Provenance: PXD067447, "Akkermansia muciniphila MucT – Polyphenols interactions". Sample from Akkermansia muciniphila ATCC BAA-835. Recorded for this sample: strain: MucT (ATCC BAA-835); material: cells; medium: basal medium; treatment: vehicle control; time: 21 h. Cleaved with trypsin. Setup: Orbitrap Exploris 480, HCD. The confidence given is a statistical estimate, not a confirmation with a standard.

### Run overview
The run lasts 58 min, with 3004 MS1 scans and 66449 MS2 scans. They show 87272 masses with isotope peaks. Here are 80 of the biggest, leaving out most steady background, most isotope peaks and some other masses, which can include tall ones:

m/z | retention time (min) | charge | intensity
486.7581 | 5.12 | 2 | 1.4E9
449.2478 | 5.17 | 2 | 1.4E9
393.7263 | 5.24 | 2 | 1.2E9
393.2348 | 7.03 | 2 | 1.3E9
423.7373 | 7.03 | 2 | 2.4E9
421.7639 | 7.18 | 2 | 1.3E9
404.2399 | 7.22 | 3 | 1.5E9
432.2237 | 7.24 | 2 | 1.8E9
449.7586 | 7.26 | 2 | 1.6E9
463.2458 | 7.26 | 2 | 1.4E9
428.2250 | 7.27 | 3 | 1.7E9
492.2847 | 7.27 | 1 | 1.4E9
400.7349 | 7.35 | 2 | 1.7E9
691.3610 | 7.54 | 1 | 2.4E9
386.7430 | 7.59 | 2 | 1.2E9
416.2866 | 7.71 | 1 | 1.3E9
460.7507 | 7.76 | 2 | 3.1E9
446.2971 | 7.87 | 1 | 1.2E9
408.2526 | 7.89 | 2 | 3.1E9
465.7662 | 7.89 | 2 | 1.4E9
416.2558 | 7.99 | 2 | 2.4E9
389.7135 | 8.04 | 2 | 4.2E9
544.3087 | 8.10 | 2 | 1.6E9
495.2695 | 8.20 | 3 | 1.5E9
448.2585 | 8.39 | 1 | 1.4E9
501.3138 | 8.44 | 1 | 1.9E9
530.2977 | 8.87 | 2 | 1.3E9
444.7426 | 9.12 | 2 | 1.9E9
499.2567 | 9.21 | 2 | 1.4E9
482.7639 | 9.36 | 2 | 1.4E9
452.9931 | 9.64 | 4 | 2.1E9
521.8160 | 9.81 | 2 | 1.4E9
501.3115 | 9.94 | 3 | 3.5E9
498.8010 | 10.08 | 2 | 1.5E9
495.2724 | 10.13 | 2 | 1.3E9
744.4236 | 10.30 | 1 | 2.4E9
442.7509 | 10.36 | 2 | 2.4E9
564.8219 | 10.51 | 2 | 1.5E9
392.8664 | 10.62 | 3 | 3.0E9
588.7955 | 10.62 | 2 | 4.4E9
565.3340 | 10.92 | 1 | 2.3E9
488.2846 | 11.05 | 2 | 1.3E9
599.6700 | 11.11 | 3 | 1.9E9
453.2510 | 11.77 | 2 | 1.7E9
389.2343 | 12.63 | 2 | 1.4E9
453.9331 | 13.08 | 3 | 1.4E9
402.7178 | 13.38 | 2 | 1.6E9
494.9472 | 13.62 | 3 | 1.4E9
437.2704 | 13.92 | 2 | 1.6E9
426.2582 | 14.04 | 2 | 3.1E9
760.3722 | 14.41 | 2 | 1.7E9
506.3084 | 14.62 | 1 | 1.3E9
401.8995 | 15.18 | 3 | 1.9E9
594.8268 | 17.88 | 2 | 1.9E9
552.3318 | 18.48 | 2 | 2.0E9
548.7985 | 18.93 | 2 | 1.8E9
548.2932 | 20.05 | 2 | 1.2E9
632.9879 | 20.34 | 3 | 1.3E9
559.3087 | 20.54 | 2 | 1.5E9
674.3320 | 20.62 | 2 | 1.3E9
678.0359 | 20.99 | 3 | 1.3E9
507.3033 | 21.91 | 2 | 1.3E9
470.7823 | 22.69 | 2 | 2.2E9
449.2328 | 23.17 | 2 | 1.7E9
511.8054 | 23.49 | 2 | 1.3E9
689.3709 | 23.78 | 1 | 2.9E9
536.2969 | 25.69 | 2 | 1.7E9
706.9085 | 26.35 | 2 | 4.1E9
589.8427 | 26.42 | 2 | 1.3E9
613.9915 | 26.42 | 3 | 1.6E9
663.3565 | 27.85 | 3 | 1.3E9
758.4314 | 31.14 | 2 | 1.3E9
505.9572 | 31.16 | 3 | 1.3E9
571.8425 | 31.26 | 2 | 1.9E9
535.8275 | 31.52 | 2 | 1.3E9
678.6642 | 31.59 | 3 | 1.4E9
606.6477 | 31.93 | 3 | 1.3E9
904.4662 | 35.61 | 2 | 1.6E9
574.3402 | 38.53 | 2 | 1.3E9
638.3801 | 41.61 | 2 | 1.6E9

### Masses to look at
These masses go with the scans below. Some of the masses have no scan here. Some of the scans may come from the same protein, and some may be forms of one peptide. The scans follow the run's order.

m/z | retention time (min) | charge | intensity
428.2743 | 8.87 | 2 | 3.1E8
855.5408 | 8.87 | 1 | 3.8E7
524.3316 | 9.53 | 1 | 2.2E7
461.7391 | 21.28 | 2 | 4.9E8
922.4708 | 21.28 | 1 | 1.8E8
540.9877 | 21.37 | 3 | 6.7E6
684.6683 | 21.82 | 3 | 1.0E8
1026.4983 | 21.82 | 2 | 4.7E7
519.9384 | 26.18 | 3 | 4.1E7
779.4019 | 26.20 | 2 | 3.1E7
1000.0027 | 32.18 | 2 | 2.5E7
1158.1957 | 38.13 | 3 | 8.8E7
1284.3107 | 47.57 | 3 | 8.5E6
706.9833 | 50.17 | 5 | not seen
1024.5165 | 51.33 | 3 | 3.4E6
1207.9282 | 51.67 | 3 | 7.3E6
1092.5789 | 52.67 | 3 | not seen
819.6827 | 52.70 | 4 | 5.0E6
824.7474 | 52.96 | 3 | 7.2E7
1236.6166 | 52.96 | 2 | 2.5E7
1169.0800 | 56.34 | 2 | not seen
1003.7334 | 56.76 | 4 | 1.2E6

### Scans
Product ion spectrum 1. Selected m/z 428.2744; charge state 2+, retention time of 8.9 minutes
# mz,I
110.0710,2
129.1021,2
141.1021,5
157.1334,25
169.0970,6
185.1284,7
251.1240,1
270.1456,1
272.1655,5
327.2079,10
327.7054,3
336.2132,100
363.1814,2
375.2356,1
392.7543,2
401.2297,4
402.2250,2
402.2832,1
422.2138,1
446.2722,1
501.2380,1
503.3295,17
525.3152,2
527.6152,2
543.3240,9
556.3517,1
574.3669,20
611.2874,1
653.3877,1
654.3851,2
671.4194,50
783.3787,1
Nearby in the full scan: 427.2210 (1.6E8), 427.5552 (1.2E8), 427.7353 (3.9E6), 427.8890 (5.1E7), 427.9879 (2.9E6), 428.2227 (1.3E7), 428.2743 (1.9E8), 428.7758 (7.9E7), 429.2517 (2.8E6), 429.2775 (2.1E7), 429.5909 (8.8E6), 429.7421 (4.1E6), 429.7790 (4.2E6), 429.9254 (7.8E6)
Likeliest peptide: ALPATVRK
ID confidence: confident
Assignments:
- y6++, 336.2132
- y6+, 671.4194
- a2+, 157.1334
- y5+, 574.3669
- y4+, 503.3295
- y6-H2O++, 327.2079
- b2+, 185.1284
- int. PA, 169.0970
- int. PA-CO, 141.1021
- y7++, 392.7543
- int. PATVR, 525.3152
- y1-H2O+, 129.1021
- y3+, 402.2832
- y5-H2O+, 556.3517
- int. PAT, 270.1456

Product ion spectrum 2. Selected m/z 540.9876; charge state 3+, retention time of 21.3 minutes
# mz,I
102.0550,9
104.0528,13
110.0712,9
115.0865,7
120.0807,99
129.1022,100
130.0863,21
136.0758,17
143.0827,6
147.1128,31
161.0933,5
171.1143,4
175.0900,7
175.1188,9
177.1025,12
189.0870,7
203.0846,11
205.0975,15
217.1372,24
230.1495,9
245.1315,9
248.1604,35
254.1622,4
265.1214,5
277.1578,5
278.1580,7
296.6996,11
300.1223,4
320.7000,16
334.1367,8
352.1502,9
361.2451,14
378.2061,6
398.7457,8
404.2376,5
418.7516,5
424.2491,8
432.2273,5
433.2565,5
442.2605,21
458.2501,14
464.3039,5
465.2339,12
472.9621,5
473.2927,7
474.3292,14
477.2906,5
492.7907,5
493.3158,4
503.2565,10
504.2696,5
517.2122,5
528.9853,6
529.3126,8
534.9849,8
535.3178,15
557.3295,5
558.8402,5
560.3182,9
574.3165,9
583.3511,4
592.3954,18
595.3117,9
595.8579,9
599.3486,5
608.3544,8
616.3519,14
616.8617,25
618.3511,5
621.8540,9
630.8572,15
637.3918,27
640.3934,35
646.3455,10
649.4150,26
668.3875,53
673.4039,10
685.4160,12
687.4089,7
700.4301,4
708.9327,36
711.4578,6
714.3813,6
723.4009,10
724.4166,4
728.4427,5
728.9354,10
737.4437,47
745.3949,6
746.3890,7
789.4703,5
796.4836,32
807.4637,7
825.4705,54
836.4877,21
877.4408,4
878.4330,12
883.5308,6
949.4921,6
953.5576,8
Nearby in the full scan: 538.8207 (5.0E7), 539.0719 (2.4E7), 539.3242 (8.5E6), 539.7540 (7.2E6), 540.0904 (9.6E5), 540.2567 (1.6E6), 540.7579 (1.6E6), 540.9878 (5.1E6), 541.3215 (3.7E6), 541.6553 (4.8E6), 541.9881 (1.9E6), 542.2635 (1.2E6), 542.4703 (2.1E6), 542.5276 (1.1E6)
Likeliest peptide: FGPRPIKSTYLITK
ID confidence: confident
Assignments:
- y1-H2O+, 129.1022
- imm F, 120.0807
- y7+, 825.4705
- b6+, 668.3875
- y13++, 737.4437
- y12++, 708.9327
- a6+, 640.3934
- y2+, 248.1604
- b7+, 796.4836
- y1+, 147.1128
- y5+, 637.3918
- y1-NH3+, 130.0863
- b8++, 442.2605
- int. PRPIK, 592.3954
- imm Y, 136.0758
- parent-NH3+++, 535.3178
- b11++, 630.8572
- b2+, 205.0975
- y4+, 474.3292
- y3+, 361.2451
- b4+, 458.2501
- int. STYL, 465.2339
- a2+, 177.1025
- y13-NH3++, 728.9354
- b11-H2O++, 621.8540
- int. STY, 352.1502
- b10++, 574.3165
- y2-H2O+, 230.1495
- parent-H2O+++, 534.9849
- b7++, 398.7457
- y7-H2O+, 807.4637
- int. ST, 189.0870
- b5++, 278.1580
- y13-H2O++, 728.4427
- y8++, 477.2906
- int. ST-CO, 161.0933
- b8-H2O++, 433.2565
- y7-H2O++, 404.2376
- int. PR, 254.1622

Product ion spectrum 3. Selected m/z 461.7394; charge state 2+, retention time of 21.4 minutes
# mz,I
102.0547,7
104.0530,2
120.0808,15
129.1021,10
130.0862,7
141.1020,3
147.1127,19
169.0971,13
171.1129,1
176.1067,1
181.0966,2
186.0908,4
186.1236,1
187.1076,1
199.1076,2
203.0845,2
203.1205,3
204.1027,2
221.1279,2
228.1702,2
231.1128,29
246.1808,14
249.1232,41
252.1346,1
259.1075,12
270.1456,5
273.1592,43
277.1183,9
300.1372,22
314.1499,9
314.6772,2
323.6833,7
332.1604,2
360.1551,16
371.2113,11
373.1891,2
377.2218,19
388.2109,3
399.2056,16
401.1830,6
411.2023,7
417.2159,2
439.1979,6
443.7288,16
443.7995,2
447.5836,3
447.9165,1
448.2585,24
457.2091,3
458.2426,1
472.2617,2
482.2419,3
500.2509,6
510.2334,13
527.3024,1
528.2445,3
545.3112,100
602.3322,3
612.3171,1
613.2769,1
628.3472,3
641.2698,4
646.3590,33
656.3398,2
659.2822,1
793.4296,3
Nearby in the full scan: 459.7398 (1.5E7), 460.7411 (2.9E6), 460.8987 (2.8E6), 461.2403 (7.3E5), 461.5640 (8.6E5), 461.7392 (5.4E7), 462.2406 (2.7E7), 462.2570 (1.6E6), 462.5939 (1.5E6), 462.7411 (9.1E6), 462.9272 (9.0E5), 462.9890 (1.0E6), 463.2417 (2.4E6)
Likeliest peptide: EFTPAMVK
ID confidence: confident
Assignments:
- y5+, 545.3112
- y5++, 273.1592
- a2+, 249.1232
- y6+, 646.3590
- y4+, 448.2585
- int. PAM, 300.1372
- y1+, 147.1127
- y3+, 377.2218
- int. PAMV, 399.2056
- b3-H2O+, 360.1551
- imm F, 120.0808
- y2+, 246.1808
- int. PA, 169.0971
- b2-H2O+, 259.1075
- y1-H2O+, 129.1021
- b2+, 277.1183
- y1-NH3+, 130.0862
- y6++, 323.6833
- a1+, 102.0547
- int. TPAM, 401.1830
- int. TPA, 270.1456
- y6-H2O+, 628.3472
- b5-H2O+, 528.2445
- b4-H2O+, 457.2091
- int. PA-CO, 141.1020
- y7-H2O++, 388.2109
- y7+, 793.4296
- y6-H2O++, 314.6772
- int. FTPA, 417.2159
- int. AM, 203.0845
- int. TP-H2O, 181.0966
- y2-H2O+, 228.1702
- imm M, 104.0530
- int. TP, 199.1076
- int. TPA-H2O, 252.1346
- int. TP-CO, 171.1129
- b6-H2O+, 659.2822

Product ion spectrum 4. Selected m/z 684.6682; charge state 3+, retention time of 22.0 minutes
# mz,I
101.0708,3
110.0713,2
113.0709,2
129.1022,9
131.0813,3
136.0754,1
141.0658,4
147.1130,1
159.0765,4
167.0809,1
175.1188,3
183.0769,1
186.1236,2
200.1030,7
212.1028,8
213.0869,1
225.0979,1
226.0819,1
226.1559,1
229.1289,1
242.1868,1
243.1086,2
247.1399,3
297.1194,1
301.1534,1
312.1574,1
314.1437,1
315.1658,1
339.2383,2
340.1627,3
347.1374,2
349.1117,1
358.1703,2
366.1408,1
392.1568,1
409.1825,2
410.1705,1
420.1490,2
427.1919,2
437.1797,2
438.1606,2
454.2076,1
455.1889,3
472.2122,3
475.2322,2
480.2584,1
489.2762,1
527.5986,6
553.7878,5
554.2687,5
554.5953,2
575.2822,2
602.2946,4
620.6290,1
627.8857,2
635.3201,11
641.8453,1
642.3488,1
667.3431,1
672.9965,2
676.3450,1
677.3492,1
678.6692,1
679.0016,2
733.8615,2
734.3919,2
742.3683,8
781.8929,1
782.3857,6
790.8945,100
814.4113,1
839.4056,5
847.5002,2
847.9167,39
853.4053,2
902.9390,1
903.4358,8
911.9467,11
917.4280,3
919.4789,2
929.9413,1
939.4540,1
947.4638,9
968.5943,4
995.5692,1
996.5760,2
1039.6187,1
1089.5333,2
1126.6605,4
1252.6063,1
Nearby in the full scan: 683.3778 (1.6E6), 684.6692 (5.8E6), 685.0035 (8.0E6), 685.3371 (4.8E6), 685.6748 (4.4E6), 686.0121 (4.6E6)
Likeliest peptide: GTAQNPDVYFQGRETVNR
ID confidence: confident
Assignments:
- y13++, 790.8945
- y14++, 847.9167
- y15++, 911.9467
- y10++, 635.3201
- y16++, 947.4638
- b3-H2O+, 212.1028
- y15-NH3++, 903.4358
- y12++, 742.3683
- int. AQ, 200.1030
- y13-NH3++, 782.3857
- y14-NH3++, 839.4056
- y9++, 553.7878
- b2-H2O+, 141.0658
- b2+, 159.0765
- y1+, 175.1188
- a2+, 131.0813
- imm Q, 101.0708
- b4-H2O+, 340.1627
- b5-NH3+, 455.1889
- b5+, 472.2122
- int. QN, 243.1086
- b4+, 358.1703
- parent-H2O+++ isotope, 679.0016
- y12-NH3++, 733.8615
- y5-NH3++, 301.1534
- int. AQN, 314.1437
- imm Y, 136.0754
- y4+, 489.2762
- y8++, 480.2584
- y13-H2O++, 781.8929
- b5-H2O+, 454.2076
- int. PDV, 312.1574
- int. TVN, 315.1658
- y7-NH3+, 814.4113
- parent-H2O+++, 678.6692
- y15-H2O++, 902.9390
- y10-NH3+, 1252.6063
- int. PD, 213.0869
- y11-NH3++, 676.3450

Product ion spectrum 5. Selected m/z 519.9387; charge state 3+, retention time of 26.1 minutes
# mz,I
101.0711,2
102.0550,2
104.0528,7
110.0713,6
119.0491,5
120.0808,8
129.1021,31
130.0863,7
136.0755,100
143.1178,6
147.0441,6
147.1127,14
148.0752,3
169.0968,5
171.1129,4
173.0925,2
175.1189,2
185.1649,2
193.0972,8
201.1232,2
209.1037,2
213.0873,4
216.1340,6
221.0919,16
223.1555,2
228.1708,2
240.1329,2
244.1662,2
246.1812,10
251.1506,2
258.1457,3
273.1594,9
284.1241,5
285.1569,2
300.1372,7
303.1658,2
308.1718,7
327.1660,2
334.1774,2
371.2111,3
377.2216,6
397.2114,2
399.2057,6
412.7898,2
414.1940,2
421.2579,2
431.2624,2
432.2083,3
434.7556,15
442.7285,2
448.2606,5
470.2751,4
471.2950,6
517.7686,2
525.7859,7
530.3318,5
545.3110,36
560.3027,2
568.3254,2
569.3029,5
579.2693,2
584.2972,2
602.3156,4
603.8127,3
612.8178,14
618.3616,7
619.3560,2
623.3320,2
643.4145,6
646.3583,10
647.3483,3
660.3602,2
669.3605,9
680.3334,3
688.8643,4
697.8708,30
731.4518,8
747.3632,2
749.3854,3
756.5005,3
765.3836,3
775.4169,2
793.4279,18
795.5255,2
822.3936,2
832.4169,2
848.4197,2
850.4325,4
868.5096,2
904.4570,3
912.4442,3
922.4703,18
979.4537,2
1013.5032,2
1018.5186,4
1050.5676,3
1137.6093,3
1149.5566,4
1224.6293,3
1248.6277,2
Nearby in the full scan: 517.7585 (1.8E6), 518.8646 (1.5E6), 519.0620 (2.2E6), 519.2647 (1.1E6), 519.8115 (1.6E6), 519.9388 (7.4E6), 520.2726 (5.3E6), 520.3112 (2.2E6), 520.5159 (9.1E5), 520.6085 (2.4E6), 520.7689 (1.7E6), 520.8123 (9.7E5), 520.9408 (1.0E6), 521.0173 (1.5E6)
Relative to scan 3, the neutral mass is about 635.33 Da heavier. The peaks in common include scan 3's y1+, y2+, y3+, y4+, y5+, y5++, y6+ and y7+. Moved by the same mass: that scan's b2+ to 912.4442 (b8+ here).
Likeliest peptide: YGLSSKEFTPAMVK
ID confidence: confident
Assignments:
- imm Y, 136.0755
- y5+, 545.3110
- y1-H2O+, 129.1021
- y13++, 697.8708
- y8+, 922.4703
- y7+, 793.4279
- b2+, 221.0919
- y1+, 147.1127
- y11++, 612.8178
- y2+, 246.1812
- y6+, 646.3583
- y5++, 273.1594
- y12++, 669.3605
- imm F, 120.0808
- a2+, 193.0972
- int. PAM, 300.1372
- imm M, 104.0528
- y9++, 525.7859
- y1-NH3+, 130.0863
- int. GL-CO, 143.1178
- y3+, 377.2216
- int. PAMV, 399.2057
- int. SK, 216.1340
- y10++, 569.3029
- y4+, 448.2606
- int. PA, 169.0968
- y13-H2O++, 688.8643
- int. GL, 171.1129
- y8-H2O+, 904.4570
- int. SSKE, 432.2083
- y9+, 1050.5676
- b8+, 912.4442
- y11-H2O++, 603.8127
- b7+, 765.3836
- int. KE, 258.1457
- y11+, 1224.6293
- b3+, 334.1774
- int. SSK-H2O, 285.1569
- int. SSK, 303.1658
- int. KE-H2O, 240.1329
- b9+, 1013.5032
- y7-H2O+, 775.4169
- imm E, 102.0550
- y2-H2O+, 228.1708
- y10-H2O++, 560.3027
- y12-H2O++, 660.3602
- int. LS, 201.1232
- b7-H2O+, 747.3632

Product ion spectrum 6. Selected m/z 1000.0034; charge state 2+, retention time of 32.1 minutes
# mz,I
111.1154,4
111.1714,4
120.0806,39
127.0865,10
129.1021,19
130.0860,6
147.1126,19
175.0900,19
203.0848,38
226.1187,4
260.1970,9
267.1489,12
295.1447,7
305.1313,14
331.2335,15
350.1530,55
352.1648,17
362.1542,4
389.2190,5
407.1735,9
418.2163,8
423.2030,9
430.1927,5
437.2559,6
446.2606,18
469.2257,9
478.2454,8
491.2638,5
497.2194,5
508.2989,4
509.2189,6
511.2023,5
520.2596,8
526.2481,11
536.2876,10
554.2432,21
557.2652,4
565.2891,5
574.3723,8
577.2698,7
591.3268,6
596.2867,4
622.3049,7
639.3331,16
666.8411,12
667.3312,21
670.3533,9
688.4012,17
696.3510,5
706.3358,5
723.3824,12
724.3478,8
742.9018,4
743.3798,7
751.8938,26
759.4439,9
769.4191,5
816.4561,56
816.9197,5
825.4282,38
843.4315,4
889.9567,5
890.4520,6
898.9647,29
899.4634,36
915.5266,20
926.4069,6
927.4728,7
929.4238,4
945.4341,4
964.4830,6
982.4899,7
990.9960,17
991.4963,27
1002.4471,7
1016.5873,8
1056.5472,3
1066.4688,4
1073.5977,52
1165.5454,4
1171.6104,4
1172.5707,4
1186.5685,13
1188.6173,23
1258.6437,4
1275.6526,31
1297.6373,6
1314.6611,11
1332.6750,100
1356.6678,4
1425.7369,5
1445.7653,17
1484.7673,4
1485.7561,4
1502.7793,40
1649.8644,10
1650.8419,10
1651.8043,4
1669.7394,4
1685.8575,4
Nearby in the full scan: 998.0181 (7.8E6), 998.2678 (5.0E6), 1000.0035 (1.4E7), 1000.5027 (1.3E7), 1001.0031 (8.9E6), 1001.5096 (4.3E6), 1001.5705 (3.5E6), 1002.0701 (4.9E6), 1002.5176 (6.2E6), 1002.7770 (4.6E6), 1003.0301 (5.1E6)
Likeliest peptide: AMFFGLGSDGTVGANKDAIK
ID confidence: confident
Assignments:
- y14+, 1332.6750
- y8+, 816.4561
- b3+, 350.1530
- y11+, 1073.5977
- y16+, 1502.7793
- imm F, 120.0806
- y17++, 825.4282
- b2+, 203.0848
- y18++ isotope, 899.4634
- y13+, 1275.6526
- y18++, 898.9647
- parent-NH3++, 991.4963
- y16++, 751.8938
- y12+, 1188.6173
- b6+, 667.3312
- b5+, 554.2432
- y9+, 915.5266
- y1-H2O+, 129.1021
- a2+, 175.0900
- y1+, 147.1126
- y4+, 446.2606
- parent-H2O++, 990.9960
- y15+, 1445.7653
- int. FFG, 352.1648
- y6+, 688.4012
- a6+, 639.3331
- y3+, 331.2335
- int. FF-CO, 267.1489
- y14++, 666.8411
- y15++, 723.3824
- a5+, 526.2481
- y14-H2O+, 1314.6611
- y2+, 260.1970
- a4+, 469.2257
- b7+, 724.3478
- y16-NH3++, 743.3798
- int. FF, 295.1447
- y1-NH3+, 130.0860
- b9+, 926.4069
- y18-NH3++, 890.4520
- y19++, 964.4830
- b4+, 497.2194
- a7+, 696.3510
- y17-NH3++, 816.9197
- b7-H2O+, 706.3358
- y18-H2O++, 889.9567
- y16-NH3+, 1485.7561
- b11-H2O+, 1066.4688
- y16-H2O+, 1484.7673

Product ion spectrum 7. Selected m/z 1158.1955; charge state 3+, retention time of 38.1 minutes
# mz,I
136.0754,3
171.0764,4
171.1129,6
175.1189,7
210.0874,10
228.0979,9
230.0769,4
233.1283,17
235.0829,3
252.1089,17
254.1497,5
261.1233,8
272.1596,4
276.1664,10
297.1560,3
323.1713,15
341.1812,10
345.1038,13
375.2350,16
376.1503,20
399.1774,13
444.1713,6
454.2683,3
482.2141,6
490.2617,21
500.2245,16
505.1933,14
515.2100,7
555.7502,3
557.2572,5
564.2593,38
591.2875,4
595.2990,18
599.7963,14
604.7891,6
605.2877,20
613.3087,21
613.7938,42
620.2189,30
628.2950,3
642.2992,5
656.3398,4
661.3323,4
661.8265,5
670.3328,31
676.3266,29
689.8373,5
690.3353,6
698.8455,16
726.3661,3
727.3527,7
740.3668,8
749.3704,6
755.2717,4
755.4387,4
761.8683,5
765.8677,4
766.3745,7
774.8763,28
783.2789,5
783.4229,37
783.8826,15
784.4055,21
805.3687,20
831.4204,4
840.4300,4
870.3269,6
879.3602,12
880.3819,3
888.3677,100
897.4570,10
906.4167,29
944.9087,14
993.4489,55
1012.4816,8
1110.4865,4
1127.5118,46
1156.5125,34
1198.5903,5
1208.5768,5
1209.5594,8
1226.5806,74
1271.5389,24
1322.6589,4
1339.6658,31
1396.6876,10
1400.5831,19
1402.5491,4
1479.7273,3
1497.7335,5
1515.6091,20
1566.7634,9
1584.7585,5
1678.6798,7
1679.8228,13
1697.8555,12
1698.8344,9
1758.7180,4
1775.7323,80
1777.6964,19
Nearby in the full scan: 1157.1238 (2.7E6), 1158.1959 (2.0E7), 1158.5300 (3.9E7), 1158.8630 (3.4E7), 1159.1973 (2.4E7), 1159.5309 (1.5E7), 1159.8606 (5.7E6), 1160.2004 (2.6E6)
Likeliest peptide: NHFTIGINDDVLGTSLPYDEDYSTEADDVTR
ID confidence: possible
Other candidates: NHFTIGINDDVLGTSIPYDEDYSTEADDVTR, possible
Assignments for the first candidate:
- y15++, 888.3677
- y15+, 1775.7323
- b11+, 1226.5806
- y9+, 993.4489
- b10+, 1127.5118
- b11++, 613.7938
- b10++, 564.2593
- y10+, 1156.5125
- b6+, 670.3328
- b12+, 1339.6658
- int. PYDED, 620.2189
- y6+, 676.3266
- y8+, 906.4167
- y11+, 1271.5389
- y4+, 490.2617
- b5+, 613.3087
- int. PYD, 376.1503
- y7+, 805.3687
- y13+, 1515.6091
- y5+, 605.2877
- y12+, 1400.5831
- b5-H2O+, 595.2990
- b2+, 252.1089
- int. PY-CO, 233.1283
- b13++, 698.8455
- y3+, 375.2350
- b4+, 500.2245
- b15-H2O++, 783.8826
- int. PYDE, 505.1933
- y16++, 944.9087
- b3+, 399.1774
- int. NDD, 345.1038
- y15-H2O++, 879.3602
- b16+, 1697.8555
- y2+, 276.1664
- b13+, 1396.6876
- b8+, 897.4570
- b15-H2O+, 1566.7634
- int. PY, 261.1233
- b9+, 1012.4816
- b11-NH3+, 1209.5594
- b14-H2O++, 740.3668
- y14+, 1678.6798
- y1+, 175.1189
- b11-H2O++, 604.7891
- int. IG, 171.1129
- int. NDDV, 444.1713
- b14++, 749.3704
- b13-NH3++, 690.3353
- b4-H2O+, 482.2141
- a11+, 1198.5903
- b11-H2O+, 1208.5768
- b14+, 1497.7335
- b12-NH3++, 661.8265
- int. PYDEDY, 783.2789
- int. TIG-H2O, 254.1497
- b15+, 1584.7585
- b13-H2O++, 689.8373
- b12-H2O++, 661.3323
- b16-H2O++, 840.4300
- b10-NH3+, 1110.4865
- int. ND, 230.0769
- int. TIG, 272.1596
- imm Y, 136.0754
- b14-H2O+, 1479.7273
- b2-NH3+, 235.0829
- b10-NH3++, 555.7502

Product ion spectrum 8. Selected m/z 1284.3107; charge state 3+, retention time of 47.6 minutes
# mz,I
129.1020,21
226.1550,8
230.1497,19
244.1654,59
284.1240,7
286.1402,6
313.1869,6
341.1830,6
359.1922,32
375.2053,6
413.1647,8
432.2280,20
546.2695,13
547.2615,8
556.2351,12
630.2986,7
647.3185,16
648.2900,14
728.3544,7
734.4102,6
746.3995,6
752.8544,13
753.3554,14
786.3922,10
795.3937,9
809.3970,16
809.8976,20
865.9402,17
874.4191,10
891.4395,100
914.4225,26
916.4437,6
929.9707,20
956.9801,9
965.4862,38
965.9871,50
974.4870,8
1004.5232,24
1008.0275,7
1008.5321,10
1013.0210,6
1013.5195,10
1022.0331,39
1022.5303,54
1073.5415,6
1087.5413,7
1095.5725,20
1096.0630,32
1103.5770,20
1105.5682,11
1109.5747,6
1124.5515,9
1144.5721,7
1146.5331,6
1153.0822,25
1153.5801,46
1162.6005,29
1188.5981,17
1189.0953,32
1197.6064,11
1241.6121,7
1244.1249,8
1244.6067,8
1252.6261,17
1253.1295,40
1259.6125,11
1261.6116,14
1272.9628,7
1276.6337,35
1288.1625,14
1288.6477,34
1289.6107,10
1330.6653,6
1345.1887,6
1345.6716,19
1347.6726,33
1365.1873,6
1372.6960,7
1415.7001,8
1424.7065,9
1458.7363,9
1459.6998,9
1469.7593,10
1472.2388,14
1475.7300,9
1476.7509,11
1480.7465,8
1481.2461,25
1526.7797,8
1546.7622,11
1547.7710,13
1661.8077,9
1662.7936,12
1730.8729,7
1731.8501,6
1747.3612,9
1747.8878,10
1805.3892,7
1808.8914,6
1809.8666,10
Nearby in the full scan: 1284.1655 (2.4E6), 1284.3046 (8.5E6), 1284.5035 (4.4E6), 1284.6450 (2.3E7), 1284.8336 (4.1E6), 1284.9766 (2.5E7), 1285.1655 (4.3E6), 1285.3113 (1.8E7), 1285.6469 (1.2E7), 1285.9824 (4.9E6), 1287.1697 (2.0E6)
Likeliest peptide: TKEPGSQGEPLHQDIIQALFDAQANGTLPFTNGMPK
ID confidence: confident
Assignments:
- y8+, 891.4395
- y2+, 244.1654
- b19++ isotope, 1022.5303
- b18++ isotope, 965.9871
- b21++ isotope, 1153.5801
- b23++ isotope, 1253.1295
- b19++, 1022.0331
- b18++, 965.4862
- y12+, 1276.6337
- y13+, 1347.6726
- b22++ isotope, 1189.0953
- b3+, 359.1922
- y11+, 1162.6005
- b9+, 914.4225
- b28++ isotope, 1481.2461
- b21++, 1153.0822
- y9+, 1004.5232
- y1-H2O+, 129.1020
- b20++, 1095.5725
- y4+, 432.2280
- b17++, 929.9707
- b15++ isotope, 809.8976
- b2+, 230.1497
- b23++, 1252.6261
- b16++, 865.9402
- b22++, 1188.5981
- y6+, 647.3185
- b15++, 809.3970
- b28-NH3++, 1472.2388
- b14++ isotope, 753.3554
- b12+, 1261.6116
- y5+, 546.2695
- b14++, 752.8544
- y15+ isotope, 1547.7710
- int. PGSQGE, 556.2351
- y10+, 1105.5682
- y15+, 1546.7622
- y12-NH3+, 1259.6125
- y8-NH3+, 874.4191
- b19-NH3++, 1013.5195
- b18-NH3++, 956.9801
- y14+, 1475.7300
- y16+, 1661.8077
- b11+, 1124.5515
- b12-NH3+, 1244.6067
- b28++, 1480.7465
- b27-NH3++, 1415.7001
- y2-H2O+, 226.1550
- b23-NH3++, 1244.1249
- int. EPG, 284.1240
- b16+, 1730.8729
- y11-H2O+, 1144.5721
- b7+, 728.3544
- y6-NH3+, 630.2986
- b3-H2O+, 341.1830
- b19-H2O++, 1013.0210
- int. IQA, 313.1869
- y3+, 375.2053

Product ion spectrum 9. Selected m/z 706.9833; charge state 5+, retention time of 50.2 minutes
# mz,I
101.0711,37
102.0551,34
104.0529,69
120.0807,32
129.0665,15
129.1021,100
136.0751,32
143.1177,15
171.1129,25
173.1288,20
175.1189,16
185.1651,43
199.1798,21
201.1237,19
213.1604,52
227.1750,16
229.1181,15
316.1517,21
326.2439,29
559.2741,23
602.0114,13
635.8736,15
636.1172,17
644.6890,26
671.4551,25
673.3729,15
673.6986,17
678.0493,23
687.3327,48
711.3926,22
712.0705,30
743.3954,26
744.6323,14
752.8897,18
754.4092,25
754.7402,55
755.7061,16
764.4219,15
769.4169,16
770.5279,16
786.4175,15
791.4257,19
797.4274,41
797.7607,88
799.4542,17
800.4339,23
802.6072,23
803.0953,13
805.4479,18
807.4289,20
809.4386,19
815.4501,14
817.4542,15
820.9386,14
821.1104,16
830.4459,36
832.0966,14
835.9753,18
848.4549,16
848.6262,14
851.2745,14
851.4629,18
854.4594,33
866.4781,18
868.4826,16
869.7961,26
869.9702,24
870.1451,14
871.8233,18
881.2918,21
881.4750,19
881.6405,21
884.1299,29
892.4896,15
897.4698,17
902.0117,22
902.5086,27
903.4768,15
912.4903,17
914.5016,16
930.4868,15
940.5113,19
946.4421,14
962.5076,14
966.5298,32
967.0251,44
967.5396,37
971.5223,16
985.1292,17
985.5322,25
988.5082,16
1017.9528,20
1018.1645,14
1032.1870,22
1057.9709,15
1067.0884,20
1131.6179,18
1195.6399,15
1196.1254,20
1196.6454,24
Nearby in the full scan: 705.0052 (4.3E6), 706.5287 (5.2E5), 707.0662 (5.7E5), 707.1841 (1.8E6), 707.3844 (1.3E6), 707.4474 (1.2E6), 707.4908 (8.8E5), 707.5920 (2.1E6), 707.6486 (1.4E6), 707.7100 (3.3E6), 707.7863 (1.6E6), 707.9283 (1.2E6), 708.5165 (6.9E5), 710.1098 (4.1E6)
Likeliest peptide: VIILMGSGAEAVEETVEAMMTRENAKVGVLKVR
ID confidence: probable
Assignments:
- y21+++ isotope, 797.7607
- imm M, 104.0529
- y20+++ isotope, 754.7402
- b2+, 213.1604
- y17++ isotope, 967.0251
- a2+, 185.1651
- y21+++, 797.4274
- y22+++, 830.4459
- imm E, 102.0551
- y17++, 966.5298
- b3+, 326.2439
- y16++ isotope, 902.5086
- y17+++, 644.6890
- y6+, 671.4551
- y20+++, 754.4092
- y19+++, 711.3926
- y16++, 902.0117
- y15++, 866.4781
- b10+, 971.5223
- y1+, 175.1189
- y7+, 770.5279
- y21++, 1195.6399

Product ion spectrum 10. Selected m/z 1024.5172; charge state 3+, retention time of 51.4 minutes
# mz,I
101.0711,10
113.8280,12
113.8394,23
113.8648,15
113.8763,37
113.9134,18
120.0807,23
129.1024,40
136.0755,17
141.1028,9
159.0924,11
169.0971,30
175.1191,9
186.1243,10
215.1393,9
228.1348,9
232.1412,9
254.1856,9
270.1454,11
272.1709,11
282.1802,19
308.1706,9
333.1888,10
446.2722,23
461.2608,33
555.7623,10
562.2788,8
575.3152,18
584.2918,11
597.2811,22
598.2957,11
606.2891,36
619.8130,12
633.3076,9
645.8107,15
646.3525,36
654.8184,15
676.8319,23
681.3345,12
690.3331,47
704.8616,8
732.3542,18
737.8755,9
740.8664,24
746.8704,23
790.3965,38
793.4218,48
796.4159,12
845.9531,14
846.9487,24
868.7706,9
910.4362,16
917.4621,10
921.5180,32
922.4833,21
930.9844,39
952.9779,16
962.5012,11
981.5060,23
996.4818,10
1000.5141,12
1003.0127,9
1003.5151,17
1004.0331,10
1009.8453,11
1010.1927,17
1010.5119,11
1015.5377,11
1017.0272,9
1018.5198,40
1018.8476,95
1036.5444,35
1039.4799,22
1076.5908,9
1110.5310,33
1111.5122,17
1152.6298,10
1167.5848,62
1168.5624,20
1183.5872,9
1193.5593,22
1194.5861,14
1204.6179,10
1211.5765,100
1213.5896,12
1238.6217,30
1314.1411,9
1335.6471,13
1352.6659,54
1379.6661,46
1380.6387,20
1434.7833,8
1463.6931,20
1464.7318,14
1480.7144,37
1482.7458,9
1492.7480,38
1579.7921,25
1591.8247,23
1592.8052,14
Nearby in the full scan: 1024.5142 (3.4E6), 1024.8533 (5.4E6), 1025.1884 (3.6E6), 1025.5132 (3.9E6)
Likeliest peptide: ETVNRFYEATPAIVQNAMDKFAELTGR
ID confidence: confident
Assignments:
- b10+, 1211.5765
- parent-NH3+++, 1018.8476
- y10+, 1167.5848
- y12+, 1352.6659
- y7+, 793.4218
- b12++, 690.3331
- b12+, 1379.6661
- parent-H2O+++, 1018.5198
- y17++, 930.9844
- y14++, 790.3965
- b13+, 1492.7480
- y13+, 1480.7144
- y6+, 646.3525
- b10++, 606.2891
- y9+, 1036.5444
- b9+, 1110.5310
- y8++, 461.2608
- y8+, 921.5180
- int. PA, 169.0971
- y11+, 1238.6217
- y14+, 1579.7921
- y15++, 846.9487
- y13++, 740.8664
- y12++, 676.8319
- b14+, 1591.8247
- imm F, 120.0807
- y4+, 446.2722
- y18++, 981.5060
- b13++, 746.8704
- b8+, 1039.4799
- b10-H2O++, 597.2811
- b10-H2O+, 1193.5593
- y17-NH3++, 922.4833
- y13-NH3+, 1463.6931
- int. PAI, 282.1802
- y13-NH3++, 732.3542
- y5+, 575.3152
- imm Y, 136.0755
- b7+, 910.4362
- b17++, 952.9779
- b11++, 654.8184
- b11-H2O++, 645.8107
- y12-NH3+, 1335.6471
- y11++, 619.8130
- b12-H2O++, 681.3345
- b21++, 1213.5896
- b14++, 796.4159
- int. ATP, 270.1454
- y10++, 584.2918
- b9++, 555.7623
- imm Q, 101.0711
- y3+, 333.1888
- b16++, 917.4621
- int. PA-CO, 141.1028
- y1+, 175.1191
- y2+, 232.1412
- b13-H2O++, 737.8755
- y19++, 1017.0272
- int. LT, 215.1393
- int. VQ, 228.1348

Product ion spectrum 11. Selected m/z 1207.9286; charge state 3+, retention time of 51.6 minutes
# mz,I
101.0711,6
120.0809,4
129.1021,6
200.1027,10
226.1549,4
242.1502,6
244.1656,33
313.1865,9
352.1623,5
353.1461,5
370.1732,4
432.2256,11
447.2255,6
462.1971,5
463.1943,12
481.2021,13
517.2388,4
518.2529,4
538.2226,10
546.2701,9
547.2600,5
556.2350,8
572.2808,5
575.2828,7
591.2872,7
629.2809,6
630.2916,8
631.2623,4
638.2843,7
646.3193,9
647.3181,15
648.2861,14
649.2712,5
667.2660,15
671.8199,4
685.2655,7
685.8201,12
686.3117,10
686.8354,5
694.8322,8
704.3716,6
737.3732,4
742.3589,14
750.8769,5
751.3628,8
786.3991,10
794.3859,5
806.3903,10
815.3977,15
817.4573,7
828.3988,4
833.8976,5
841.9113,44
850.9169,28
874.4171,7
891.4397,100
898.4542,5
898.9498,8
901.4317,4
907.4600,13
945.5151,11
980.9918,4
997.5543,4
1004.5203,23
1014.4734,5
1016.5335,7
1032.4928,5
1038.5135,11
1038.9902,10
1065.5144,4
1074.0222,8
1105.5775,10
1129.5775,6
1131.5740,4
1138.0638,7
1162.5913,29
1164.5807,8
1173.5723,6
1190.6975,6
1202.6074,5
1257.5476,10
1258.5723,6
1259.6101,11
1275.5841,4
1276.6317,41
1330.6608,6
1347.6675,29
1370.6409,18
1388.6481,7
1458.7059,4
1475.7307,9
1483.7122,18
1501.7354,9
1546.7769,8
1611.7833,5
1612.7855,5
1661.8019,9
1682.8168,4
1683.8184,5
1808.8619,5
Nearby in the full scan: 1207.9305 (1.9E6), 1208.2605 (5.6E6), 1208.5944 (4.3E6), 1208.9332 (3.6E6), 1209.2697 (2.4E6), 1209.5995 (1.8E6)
Compared with scan 8, this peptide measures about 229.15 Da lighter. Recurring here: scan 8's y9+, y10+, y11+, y12+, y13+, y14+, y15+ and y16+. Shifted by that mass, divided by the ion's charge: that scan's b14++ to 638.2843 (b12++ here), b15++ to 694.8322 (b13++ here), b16+ to 1501.7354 (b14+ here), b16++ to 751.3628 (b14++ here), b17++ to 815.3977 (b15++ here).
Likeliest peptide: EPGSQGEPLHQDIIQALFDAQANGTLPFTNGMPK
ID confidence: confident
Assignments:
- y8+, 891.4397
- b16-H2O++, 841.9113
- y12+, 1276.6317
- y2+, 244.1656
- y11+, 1162.5913
- y13+, 1347.6675
- b16++, 850.9169
- y9+, 1004.5203
- b14-H2O+, 1483.7122
- b13-H2O+, 1370.6409
- b15++, 815.3977
- y6+, 647.3181
- b7-H2O+, 667.2660
- b14-H2O++, 742.3589
- int. PFTNGM, 648.2861
- b17++, 907.4600
- b5-H2O+, 481.2021
- b13-H2O++, 685.8201
- y12-NH3+, 1259.6101
- b19++, 1038.5135
- y4+, 432.2256
- b15-H2O++, 806.3903
- y10+, 1105.5775
- int. QA, 200.1027
- b13-NH3++, 686.3117
- b12-H2O+, 1257.5476
- b6-H2O+, 538.2226
- y14+, 1475.7307
- int. IQA, 313.1865
- y5+, 546.2701
- y16+, 1661.8019
- b14+, 1501.7354
- b13++, 694.8322
- b20++, 1074.0222
- b14++, 751.3628
- b22-H2O++, 1164.5807
- b17-NH3++, 898.9498
- y15+, 1546.7769
- b6+, 556.2350
- y6-NH3+, 630.2916
- y8-NH3+, 874.4171
- b12++, 638.2843
- int. PLHQD, 591.2872
- b21++, 1138.0638
- b13+, 1388.6481
- y13-NH3+, 1330.6608
- imm Q, 101.0711
- b12-H2O++, 629.2809
- b22++, 1173.5723
- int. ALFD, 447.2255
- int. PLHQDI, 704.3716
- int. IQ, 242.1502
- y1-H2O+, 129.1021
- b15-NH3+, 1612.7855
- y7+, 794.3859
- b4-H2O+, 353.1461
- b17-H2O++, 898.4542
- b15-H2O+, 1611.7833
- b10-H2O+, 1014.4734
- int. FDAQ, 462.1971
- b16-NH3+, 1683.8184
- y17+, 1808.8619
- int. PFTNG, 517.2388
- imm F, 120.0809
- int. PGSQ, 370.1732
- b18++, 980.9918
- y14-NH3+, 1458.7059
- b16-H2O+, 1682.8168
- y2-H2O+, 226.1549
- b20-NH3++, 1065.5144

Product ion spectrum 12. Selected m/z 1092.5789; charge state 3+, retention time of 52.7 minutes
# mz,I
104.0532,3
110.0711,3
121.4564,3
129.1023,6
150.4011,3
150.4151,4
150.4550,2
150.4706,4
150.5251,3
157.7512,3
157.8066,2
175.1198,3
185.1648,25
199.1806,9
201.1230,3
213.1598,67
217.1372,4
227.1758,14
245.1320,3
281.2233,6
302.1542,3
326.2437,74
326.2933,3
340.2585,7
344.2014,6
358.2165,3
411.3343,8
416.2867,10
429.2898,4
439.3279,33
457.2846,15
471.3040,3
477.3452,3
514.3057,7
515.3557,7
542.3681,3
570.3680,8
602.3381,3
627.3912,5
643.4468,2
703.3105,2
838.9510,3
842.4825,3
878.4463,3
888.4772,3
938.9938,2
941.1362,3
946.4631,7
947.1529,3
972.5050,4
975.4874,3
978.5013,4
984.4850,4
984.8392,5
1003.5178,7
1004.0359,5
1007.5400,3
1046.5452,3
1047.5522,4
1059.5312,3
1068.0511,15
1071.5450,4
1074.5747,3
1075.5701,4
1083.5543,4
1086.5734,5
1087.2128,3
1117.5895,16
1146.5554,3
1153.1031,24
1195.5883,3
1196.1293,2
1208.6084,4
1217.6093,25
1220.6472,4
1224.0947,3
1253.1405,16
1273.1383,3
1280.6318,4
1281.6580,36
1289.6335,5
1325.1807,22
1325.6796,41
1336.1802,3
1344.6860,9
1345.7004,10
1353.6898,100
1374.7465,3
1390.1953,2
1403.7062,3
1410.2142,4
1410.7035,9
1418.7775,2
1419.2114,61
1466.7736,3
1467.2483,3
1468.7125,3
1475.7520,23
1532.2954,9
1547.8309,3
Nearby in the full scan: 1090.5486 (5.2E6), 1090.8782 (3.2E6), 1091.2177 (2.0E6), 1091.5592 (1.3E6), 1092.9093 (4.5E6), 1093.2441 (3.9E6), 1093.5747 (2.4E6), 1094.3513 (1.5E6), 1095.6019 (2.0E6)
Against scan 9, this peptide measures about 255.17 Da lighter. Shared peaks include scan 9's b2+ and b3+. Shifted by that mass, divided by the ion's charge: scan 9's y6+ to 416.2867 (y4+ here), y7+ to 515.3557 (y5+ here), y17++ to 838.9510 (y15++ here), y21++ to 1068.0511 (y19++ here).
Likeliest peptide: VIILMGSGAEAVEETVEAMMTRENAKVGVLK
ID confidence: confident
Assignments:
- y26++, 1353.6898
- b3+, 326.2437
- b2+, 213.1598
- y27++, 1419.2114
- y25++ isotope, 1325.6796
- y24++, 1281.6580
- b4+, 439.3279
- y22++, 1217.6093
- a2+, 185.1648
- y21++, 1153.1031
- y28++, 1475.7520
- y25++, 1325.1807
- y23++, 1253.1405
- y20++, 1117.5895
- y19++, 1068.0511
- int. II, 227.1758
- y4+, 416.2867
- int. II-CO, 199.1806
- y29++, 1532.2954
- y26-H2O++, 1344.6860
- y27-NH3++, 1410.7035
- a4+, 411.3343
- b5+, 570.3680
- y5+, 515.3557
- int. IIL, 340.2585
- y18++, 1003.5178
- y1-H2O+, 129.1023
- parent-H2O+++, 1086.5734
- b6+, 627.3912
- int. LM-CO, 217.1372
- y27-H2O++, 1410.2142
- y22-H2O++, 1208.6084
- int. ILM, 358.2165
- y19-NH3++, 1059.5312
- y16++, 888.4772
- imm M, 104.0532
- int. LM, 245.1320
- y15++, 838.9510
- int. IILM, 471.3040
- b9+, 842.4825
- y28-NH3++, 1467.2483
- int. TV, 201.1230
- y24-NH3++, 1273.1383
- y14+, 1547.8309
- int. LMG, 302.1542
- y17++, 938.9938
- y6+, 643.4468

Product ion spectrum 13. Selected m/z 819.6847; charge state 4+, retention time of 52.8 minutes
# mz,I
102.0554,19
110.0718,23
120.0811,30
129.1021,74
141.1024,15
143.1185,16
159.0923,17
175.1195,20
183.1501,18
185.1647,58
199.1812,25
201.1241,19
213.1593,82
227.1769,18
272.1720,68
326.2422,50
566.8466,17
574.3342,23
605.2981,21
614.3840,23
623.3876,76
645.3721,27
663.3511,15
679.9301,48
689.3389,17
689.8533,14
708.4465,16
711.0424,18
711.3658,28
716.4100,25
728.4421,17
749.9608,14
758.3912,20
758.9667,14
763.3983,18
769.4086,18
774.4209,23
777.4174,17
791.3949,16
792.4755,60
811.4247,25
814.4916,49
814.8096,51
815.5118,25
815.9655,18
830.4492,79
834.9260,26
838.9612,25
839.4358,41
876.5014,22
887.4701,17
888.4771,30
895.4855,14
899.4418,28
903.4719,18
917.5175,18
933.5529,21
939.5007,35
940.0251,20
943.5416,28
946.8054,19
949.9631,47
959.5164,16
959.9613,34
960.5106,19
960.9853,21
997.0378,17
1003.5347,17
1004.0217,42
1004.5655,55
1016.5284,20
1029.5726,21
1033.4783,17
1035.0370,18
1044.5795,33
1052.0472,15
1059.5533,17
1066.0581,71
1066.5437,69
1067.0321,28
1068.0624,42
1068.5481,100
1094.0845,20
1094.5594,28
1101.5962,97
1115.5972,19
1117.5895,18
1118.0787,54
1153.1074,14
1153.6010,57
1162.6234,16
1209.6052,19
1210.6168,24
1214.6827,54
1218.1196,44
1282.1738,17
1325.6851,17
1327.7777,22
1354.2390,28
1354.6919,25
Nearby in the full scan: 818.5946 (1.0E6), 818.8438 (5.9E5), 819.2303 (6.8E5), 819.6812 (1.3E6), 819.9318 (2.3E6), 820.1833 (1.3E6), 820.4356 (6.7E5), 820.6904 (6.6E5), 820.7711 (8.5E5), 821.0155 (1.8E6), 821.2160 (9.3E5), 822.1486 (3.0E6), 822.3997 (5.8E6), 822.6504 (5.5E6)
The same neutral mass as scan 12, at another charge and at about the same time. Recurring here: scan 12's b2+, b3+, y15++, y16++, y18++, y19++, y20++ and y21++.
Likeliest peptide: VIILMGSGAEAVEETVEAMMTRENAKVGVLK
ID confidence: probable
Assignments:
- b2+, 213.1593
- y15-NH3++, 830.4492
- y1-H2O+, 129.1021
- a2+, 185.1647
- b3+, 326.2422
- y19++, 1068.0624
- y16++, 888.4771
- y15++, 838.9612
- y14++, 774.4209
- y12-H2O+, 1327.7777
- imm E, 102.0554
- y20++, 1117.5895
- y18++, 1003.5347
- y30+++, 1059.5533
- y21++, 1153.1074

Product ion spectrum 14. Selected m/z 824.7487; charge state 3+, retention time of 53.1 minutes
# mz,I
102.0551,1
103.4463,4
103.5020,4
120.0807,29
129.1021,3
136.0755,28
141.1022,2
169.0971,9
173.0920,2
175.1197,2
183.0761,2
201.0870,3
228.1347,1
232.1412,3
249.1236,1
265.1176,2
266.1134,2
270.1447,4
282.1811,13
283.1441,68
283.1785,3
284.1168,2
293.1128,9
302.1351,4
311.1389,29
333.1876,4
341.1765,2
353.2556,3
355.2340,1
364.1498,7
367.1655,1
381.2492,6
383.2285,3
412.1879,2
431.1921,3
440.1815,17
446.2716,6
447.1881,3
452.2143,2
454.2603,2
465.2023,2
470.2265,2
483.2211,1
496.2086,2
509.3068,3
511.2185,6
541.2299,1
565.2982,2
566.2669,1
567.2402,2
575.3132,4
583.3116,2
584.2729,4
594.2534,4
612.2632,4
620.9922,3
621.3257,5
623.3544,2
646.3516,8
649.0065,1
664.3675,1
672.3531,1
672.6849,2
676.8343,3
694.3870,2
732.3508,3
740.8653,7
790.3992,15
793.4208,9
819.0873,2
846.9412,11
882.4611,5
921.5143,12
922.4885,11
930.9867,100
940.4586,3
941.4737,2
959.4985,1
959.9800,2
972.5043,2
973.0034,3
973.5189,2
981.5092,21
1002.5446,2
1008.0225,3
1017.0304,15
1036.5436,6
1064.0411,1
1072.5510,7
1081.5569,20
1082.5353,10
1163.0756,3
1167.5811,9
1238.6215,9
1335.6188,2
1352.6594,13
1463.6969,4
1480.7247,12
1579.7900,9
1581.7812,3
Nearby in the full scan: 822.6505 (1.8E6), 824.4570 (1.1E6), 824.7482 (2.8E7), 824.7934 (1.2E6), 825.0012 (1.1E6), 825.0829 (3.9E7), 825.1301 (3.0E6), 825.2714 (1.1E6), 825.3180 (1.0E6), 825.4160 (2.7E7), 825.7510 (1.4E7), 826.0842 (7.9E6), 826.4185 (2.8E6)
Relative to scan 10, this peptide measures about 599.31 Da lighter. Shared peaks include scan 10's y13+, y13++, y14+, y14++, y15++, y17++, y18++ and y19++. Shifted by that mass: scan 10's b7+ to 311.1389 (b2+ here), b8+ to 440.1815 (b3+ here), b9+ to 511.2185 (b4+ here), b10+ to 612.2632 (b5+ here).
Likeliest peptide: FYEATPAIVQNAMDKFAELTGR
ID confidence: confident
Assignments:
- y17++, 930.9867
- a2+, 283.1441
- b2+, 311.1389
- imm F, 120.0807
- imm Y, 136.0755
- y18++, 981.5092
- y20++, 1081.5569
- b3+, 440.1815
- y14++, 790.3992
- y19++, 1017.0304
- int. PAI, 282.1811
- y12+, 1352.6594
- y8+, 921.5143
- y13+, 1480.7247
- y15++, 846.9412
- int. PA, 169.0971
- y11+, 1238.6215
- int. YE, 293.1128
- y7+, 793.4208
- y10+, 1167.5811
- y14+, 1579.7900
- y6+, 646.3516
- y13++, 740.8653
- int. YEA, 364.1498
- y20-H2O++, 1072.5510
- y9+, 1036.5436
- int. PAIV, 381.2492
- y4+, 446.2716
- b4+, 511.2185
- y16++, 882.4611
- y13-NH3+, 1463.6969
- b5+, 612.2632
- b5-H2O+, 594.2534
- int. EAT, 302.1351
- y5+, 575.3132
- a5+, 584.2729
- y3+, 333.1876
- int. ATP, 270.1447
- y13-NH3++, 732.3508
- b17-H2O++, 940.4586
- int. PAIVQ, 509.3068
- y18-NH3++, 973.0034
- int. EA, 201.0870
- y19-H2O++, 1008.0225
- y2+, 232.1412
- y21++, 1163.0756
- y12++, 676.8343
- int. TPAI, 383.2285
- a3+, 412.1879
- int. YE-CO, 265.1176
- int. AT, 173.0920
- int. EA-H2O, 183.0761
- int. PA-CO, 141.1022
- int. PAIVQN, 623.3544
- y1+, 175.1197
- y18-H2O++, 972.5043
- int. VQ, 228.1347
- a4+, 483.2211
- imm E, 102.0551

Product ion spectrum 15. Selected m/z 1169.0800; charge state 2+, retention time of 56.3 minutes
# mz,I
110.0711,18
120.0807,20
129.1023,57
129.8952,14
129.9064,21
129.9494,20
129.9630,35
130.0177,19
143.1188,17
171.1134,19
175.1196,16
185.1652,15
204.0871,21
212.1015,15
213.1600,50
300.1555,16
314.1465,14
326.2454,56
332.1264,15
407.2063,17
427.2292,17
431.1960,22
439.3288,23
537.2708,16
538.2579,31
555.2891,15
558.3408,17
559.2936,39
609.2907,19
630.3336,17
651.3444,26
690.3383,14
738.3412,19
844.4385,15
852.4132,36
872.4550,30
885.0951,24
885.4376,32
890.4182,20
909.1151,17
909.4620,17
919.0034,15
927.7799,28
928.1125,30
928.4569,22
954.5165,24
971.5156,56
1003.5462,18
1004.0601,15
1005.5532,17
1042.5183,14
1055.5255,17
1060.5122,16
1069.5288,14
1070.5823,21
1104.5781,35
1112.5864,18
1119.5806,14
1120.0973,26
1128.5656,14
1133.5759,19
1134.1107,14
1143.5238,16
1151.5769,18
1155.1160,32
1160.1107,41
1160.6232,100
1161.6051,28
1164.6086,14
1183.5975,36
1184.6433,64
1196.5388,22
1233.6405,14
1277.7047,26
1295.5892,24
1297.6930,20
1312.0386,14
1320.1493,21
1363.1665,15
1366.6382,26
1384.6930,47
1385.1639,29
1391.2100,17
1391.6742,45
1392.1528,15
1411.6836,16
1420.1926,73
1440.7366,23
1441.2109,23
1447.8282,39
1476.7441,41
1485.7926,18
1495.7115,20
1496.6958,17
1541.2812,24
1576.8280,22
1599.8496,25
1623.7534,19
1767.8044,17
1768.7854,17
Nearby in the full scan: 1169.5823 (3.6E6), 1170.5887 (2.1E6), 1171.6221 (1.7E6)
Against scan 12, this peptide measures about 938.57 Da lighter. Shared peaks include that scan's b2+, b3+ and b4+.
Likeliest peptide: VIILMGSGAEAVEETVEAMMTR
ID confidence: confident
Assignments:
- b10+, 971.5156
- b3+, 326.2454
- b2+, 213.1600
- y4+, 538.2579
- y12+, 1366.6382
- b16+, 1599.8496
- y11+, 1295.5892
- b4+, 439.3288
- y10+, 1196.5388
- y6+, 738.3412
- y5+, 609.2907
- y15+, 1623.7534
- y17+, 1767.8044
- y3+, 407.2063
- y1+, 175.1196
- a2+, 185.1652

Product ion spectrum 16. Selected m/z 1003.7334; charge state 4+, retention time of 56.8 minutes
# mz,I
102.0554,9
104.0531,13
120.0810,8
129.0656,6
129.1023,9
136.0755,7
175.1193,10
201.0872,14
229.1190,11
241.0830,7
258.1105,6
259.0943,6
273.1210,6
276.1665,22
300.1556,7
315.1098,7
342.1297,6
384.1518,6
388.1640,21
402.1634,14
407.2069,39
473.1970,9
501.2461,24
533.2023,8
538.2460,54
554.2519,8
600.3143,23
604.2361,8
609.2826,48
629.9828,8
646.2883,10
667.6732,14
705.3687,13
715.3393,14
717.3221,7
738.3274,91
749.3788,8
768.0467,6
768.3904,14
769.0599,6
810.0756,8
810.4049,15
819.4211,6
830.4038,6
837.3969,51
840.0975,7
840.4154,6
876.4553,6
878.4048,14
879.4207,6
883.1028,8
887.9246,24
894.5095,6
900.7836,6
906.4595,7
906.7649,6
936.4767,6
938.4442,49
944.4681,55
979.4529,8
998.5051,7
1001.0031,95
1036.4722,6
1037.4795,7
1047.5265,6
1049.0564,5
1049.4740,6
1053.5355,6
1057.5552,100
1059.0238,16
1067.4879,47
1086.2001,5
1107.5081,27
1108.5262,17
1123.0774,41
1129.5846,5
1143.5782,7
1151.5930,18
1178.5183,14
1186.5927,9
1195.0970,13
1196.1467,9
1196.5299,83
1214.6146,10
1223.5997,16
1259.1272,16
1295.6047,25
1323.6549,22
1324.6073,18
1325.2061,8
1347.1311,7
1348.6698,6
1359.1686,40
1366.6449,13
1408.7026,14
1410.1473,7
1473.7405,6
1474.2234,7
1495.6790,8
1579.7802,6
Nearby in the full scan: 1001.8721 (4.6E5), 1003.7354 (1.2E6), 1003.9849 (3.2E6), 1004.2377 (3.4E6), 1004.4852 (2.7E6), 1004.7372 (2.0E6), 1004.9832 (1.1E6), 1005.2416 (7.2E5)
Relative to scan 15, this peptide measures about 1674.76 Da heavier. Recurring here: that scan's y1+, y3+, y4+, y5+, y6+, y10+, y11+ and y12+.
Likeliest peptide: SYHLVDYTGAPDAERVIILMGSGAEAVEETVEAMMTR
ID confidence: confident
Assignments:
- b19++, 1057.5552
- b18++, 1001.0031
- y6+, 738.3274
- y10+, 1196.5299
- b17++, 944.4681
- y4+, 538.2460
- y7+, 837.3969
- y8+, 938.4442
- y5+, 609.2826
- y9+, 1067.4879
- b20++, 1123.0774
- b26++, 1359.1686
- y3+, 407.2069
- b10+, 1107.5081
- y11+, 1295.6047
- b16++, 887.9246
- b4+, 501.2461
- b5+, 600.3143
- b25++, 1323.6549
- y2+, 276.1665
- b3+, 388.1640
- b21++, 1151.5930
- b24++, 1259.1272
- b23++, 1223.5997
- b27++, 1408.7026
- b18+++, 667.6732
- b6+, 715.3393
- y10-H2O+, 1178.5183
- int. AE, 201.0872
- b7+, 878.4048
- b19+++, 705.3687
- imm M, 104.0531
- b22++, 1195.0970
- y12+, 1366.6449
- int. VE, 229.1190
- b23-H2O++, 1214.6146
- y1+, 175.1193
- imm E, 102.0554
- b22-NH3++, 1186.5927
- b17+++, 629.9828
- b8+, 979.4529
- y13+, 1495.6790
- b10++, 554.2519
- b9+ isotope, 1037.4795
- int. EE-H2O, 241.0830
- int. EAV, 300.1556
- imm Y, 136.0755
- y9-H2O+, 1049.4740
- b9+, 1036.4722
- int. GA, 129.0656
- int. GSGA, 273.1210
- int. EE, 259.0943
- int. GAE, 258.1105
- b16-NH3++, 879.4207

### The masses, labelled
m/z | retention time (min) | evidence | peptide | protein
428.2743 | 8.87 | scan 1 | ALPATVRK | Pyruvate flavodoxin/ferredoxin oxidoreductase domain protein (B2UQ98)
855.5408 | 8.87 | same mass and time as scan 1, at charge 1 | ALPATVRK | Pyruvate flavodoxin/ferredoxin oxidoreductase domain protein (B2UQ98)
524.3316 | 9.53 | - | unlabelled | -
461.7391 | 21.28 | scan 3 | EFTPAMVK | Pyruvate flavodoxin/ferredoxin oxidoreductase domain protein (B2UQ98)
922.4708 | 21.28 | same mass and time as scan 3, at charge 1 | EFTPAMVK | Pyruvate flavodoxin/ferredoxin oxidoreductase domain protein (B2UQ98)
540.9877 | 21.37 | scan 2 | FGPRPIKSTYLITK | Pyruvate flavodoxin/ferredoxin oxidoreductase domain protein (B2UQ98)
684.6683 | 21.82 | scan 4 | GTAQNPDVYFQGRETVNR | Pyruvate flavodoxin/ferredoxin oxidoreductase domain protein (B2UQ98)
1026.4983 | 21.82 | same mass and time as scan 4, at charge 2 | GTAQNPDVYFQGRETVNR | Pyruvate flavodoxin/ferredoxin oxidoreductase domain protein (B2UQ98)
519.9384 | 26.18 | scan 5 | YGLSSKEFTPAMVK | Pyruvate flavodoxin/ferredoxin oxidoreductase domain protein (B2UQ98)
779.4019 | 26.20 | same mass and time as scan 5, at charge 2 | YGLSSKEFTPAMVK | Pyruvate flavodoxin/ferredoxin oxidoreductase domain protein (B2UQ98)
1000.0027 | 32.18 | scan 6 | AMFFGLGSDGTVGANKDAIK | Pyruvate flavodoxin/ferredoxin oxidoreductase domain protein (B2UQ98)
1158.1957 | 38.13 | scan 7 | NHFTIGINDDVLGTSLPYDEDYSTEADDVTR (I or L uncertain) | Pyruvate flavodoxin/ferredoxin oxidoreductase domain protein (B2UQ98)
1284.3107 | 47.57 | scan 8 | TKEPGSQGEPLHQDIIQALFDAQANGTLPFTNGMPK | Pyruvate flavodoxin/ferredoxin oxidoreductase domain protein (B2UQ98)
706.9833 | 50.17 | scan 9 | VIILMGSGAEAVEETVEAMMTRENAKVGVLKVR | Pyruvate flavodoxin/ferredoxin oxidoreductase domain protein (B2UQ98)
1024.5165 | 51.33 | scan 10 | ETVNRFYEATPAIVQNAMDKFAELTGR | Pyruvate flavodoxin/ferredoxin oxidoreductase domain protein (B2UQ98)
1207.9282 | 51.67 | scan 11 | EPGSQGEPLHQDIIQALFDAQANGTLPFTNGMPK | Pyruvate flavodoxin/ferredoxin oxidoreductase domain protein (B2UQ98)
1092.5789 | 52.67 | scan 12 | VIILMGSGAEAVEETVEAMMTRENAKVGVLK | Pyruvate flavodoxin/ferredoxin oxidoreductase domain protein (B2UQ98)
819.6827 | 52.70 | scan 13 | VIILMGSGAEAVEETVEAMMTRENAKVGVLK | Pyruvate flavodoxin/ferredoxin oxidoreductase domain protein (B2UQ98)
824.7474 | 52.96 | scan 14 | FYEATPAIVQNAMDKFAELTGR | Pyruvate flavodoxin/ferredoxin oxidoreductase domain protein (B2UQ98)
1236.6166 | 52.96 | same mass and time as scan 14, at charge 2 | FYEATPAIVQNAMDKFAELTGR | Pyruvate flavodoxin/ferredoxin oxidoreductase domain protein (B2UQ98)
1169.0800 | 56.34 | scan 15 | VIILMGSGAEAVEETVEAMMTR | Pyruvate flavodoxin/ferredoxin oxidoreductase domain protein (B2UQ98)
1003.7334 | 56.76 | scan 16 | SYHLVDYTGAPDAERVIILMGSGAEAVEETVEAMMTR | Pyruvate flavodoxin/ferredoxin oxidoreductase domain protein (B2UQ98)

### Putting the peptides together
- Scans 1, 2, 3, 4, 5, 6, 7, 8, 9, 10, 11, 12, 13, 14, 15 and 16: 15 peptides of Pyruvate flavodoxin/ferredoxin oxidoreductase domain protein (Amuc_0799, B2UQ98). These scans cover residues 221-308, 321-328, 335-370, 376-389, 402-452 and 483-496 of its 1192 residues.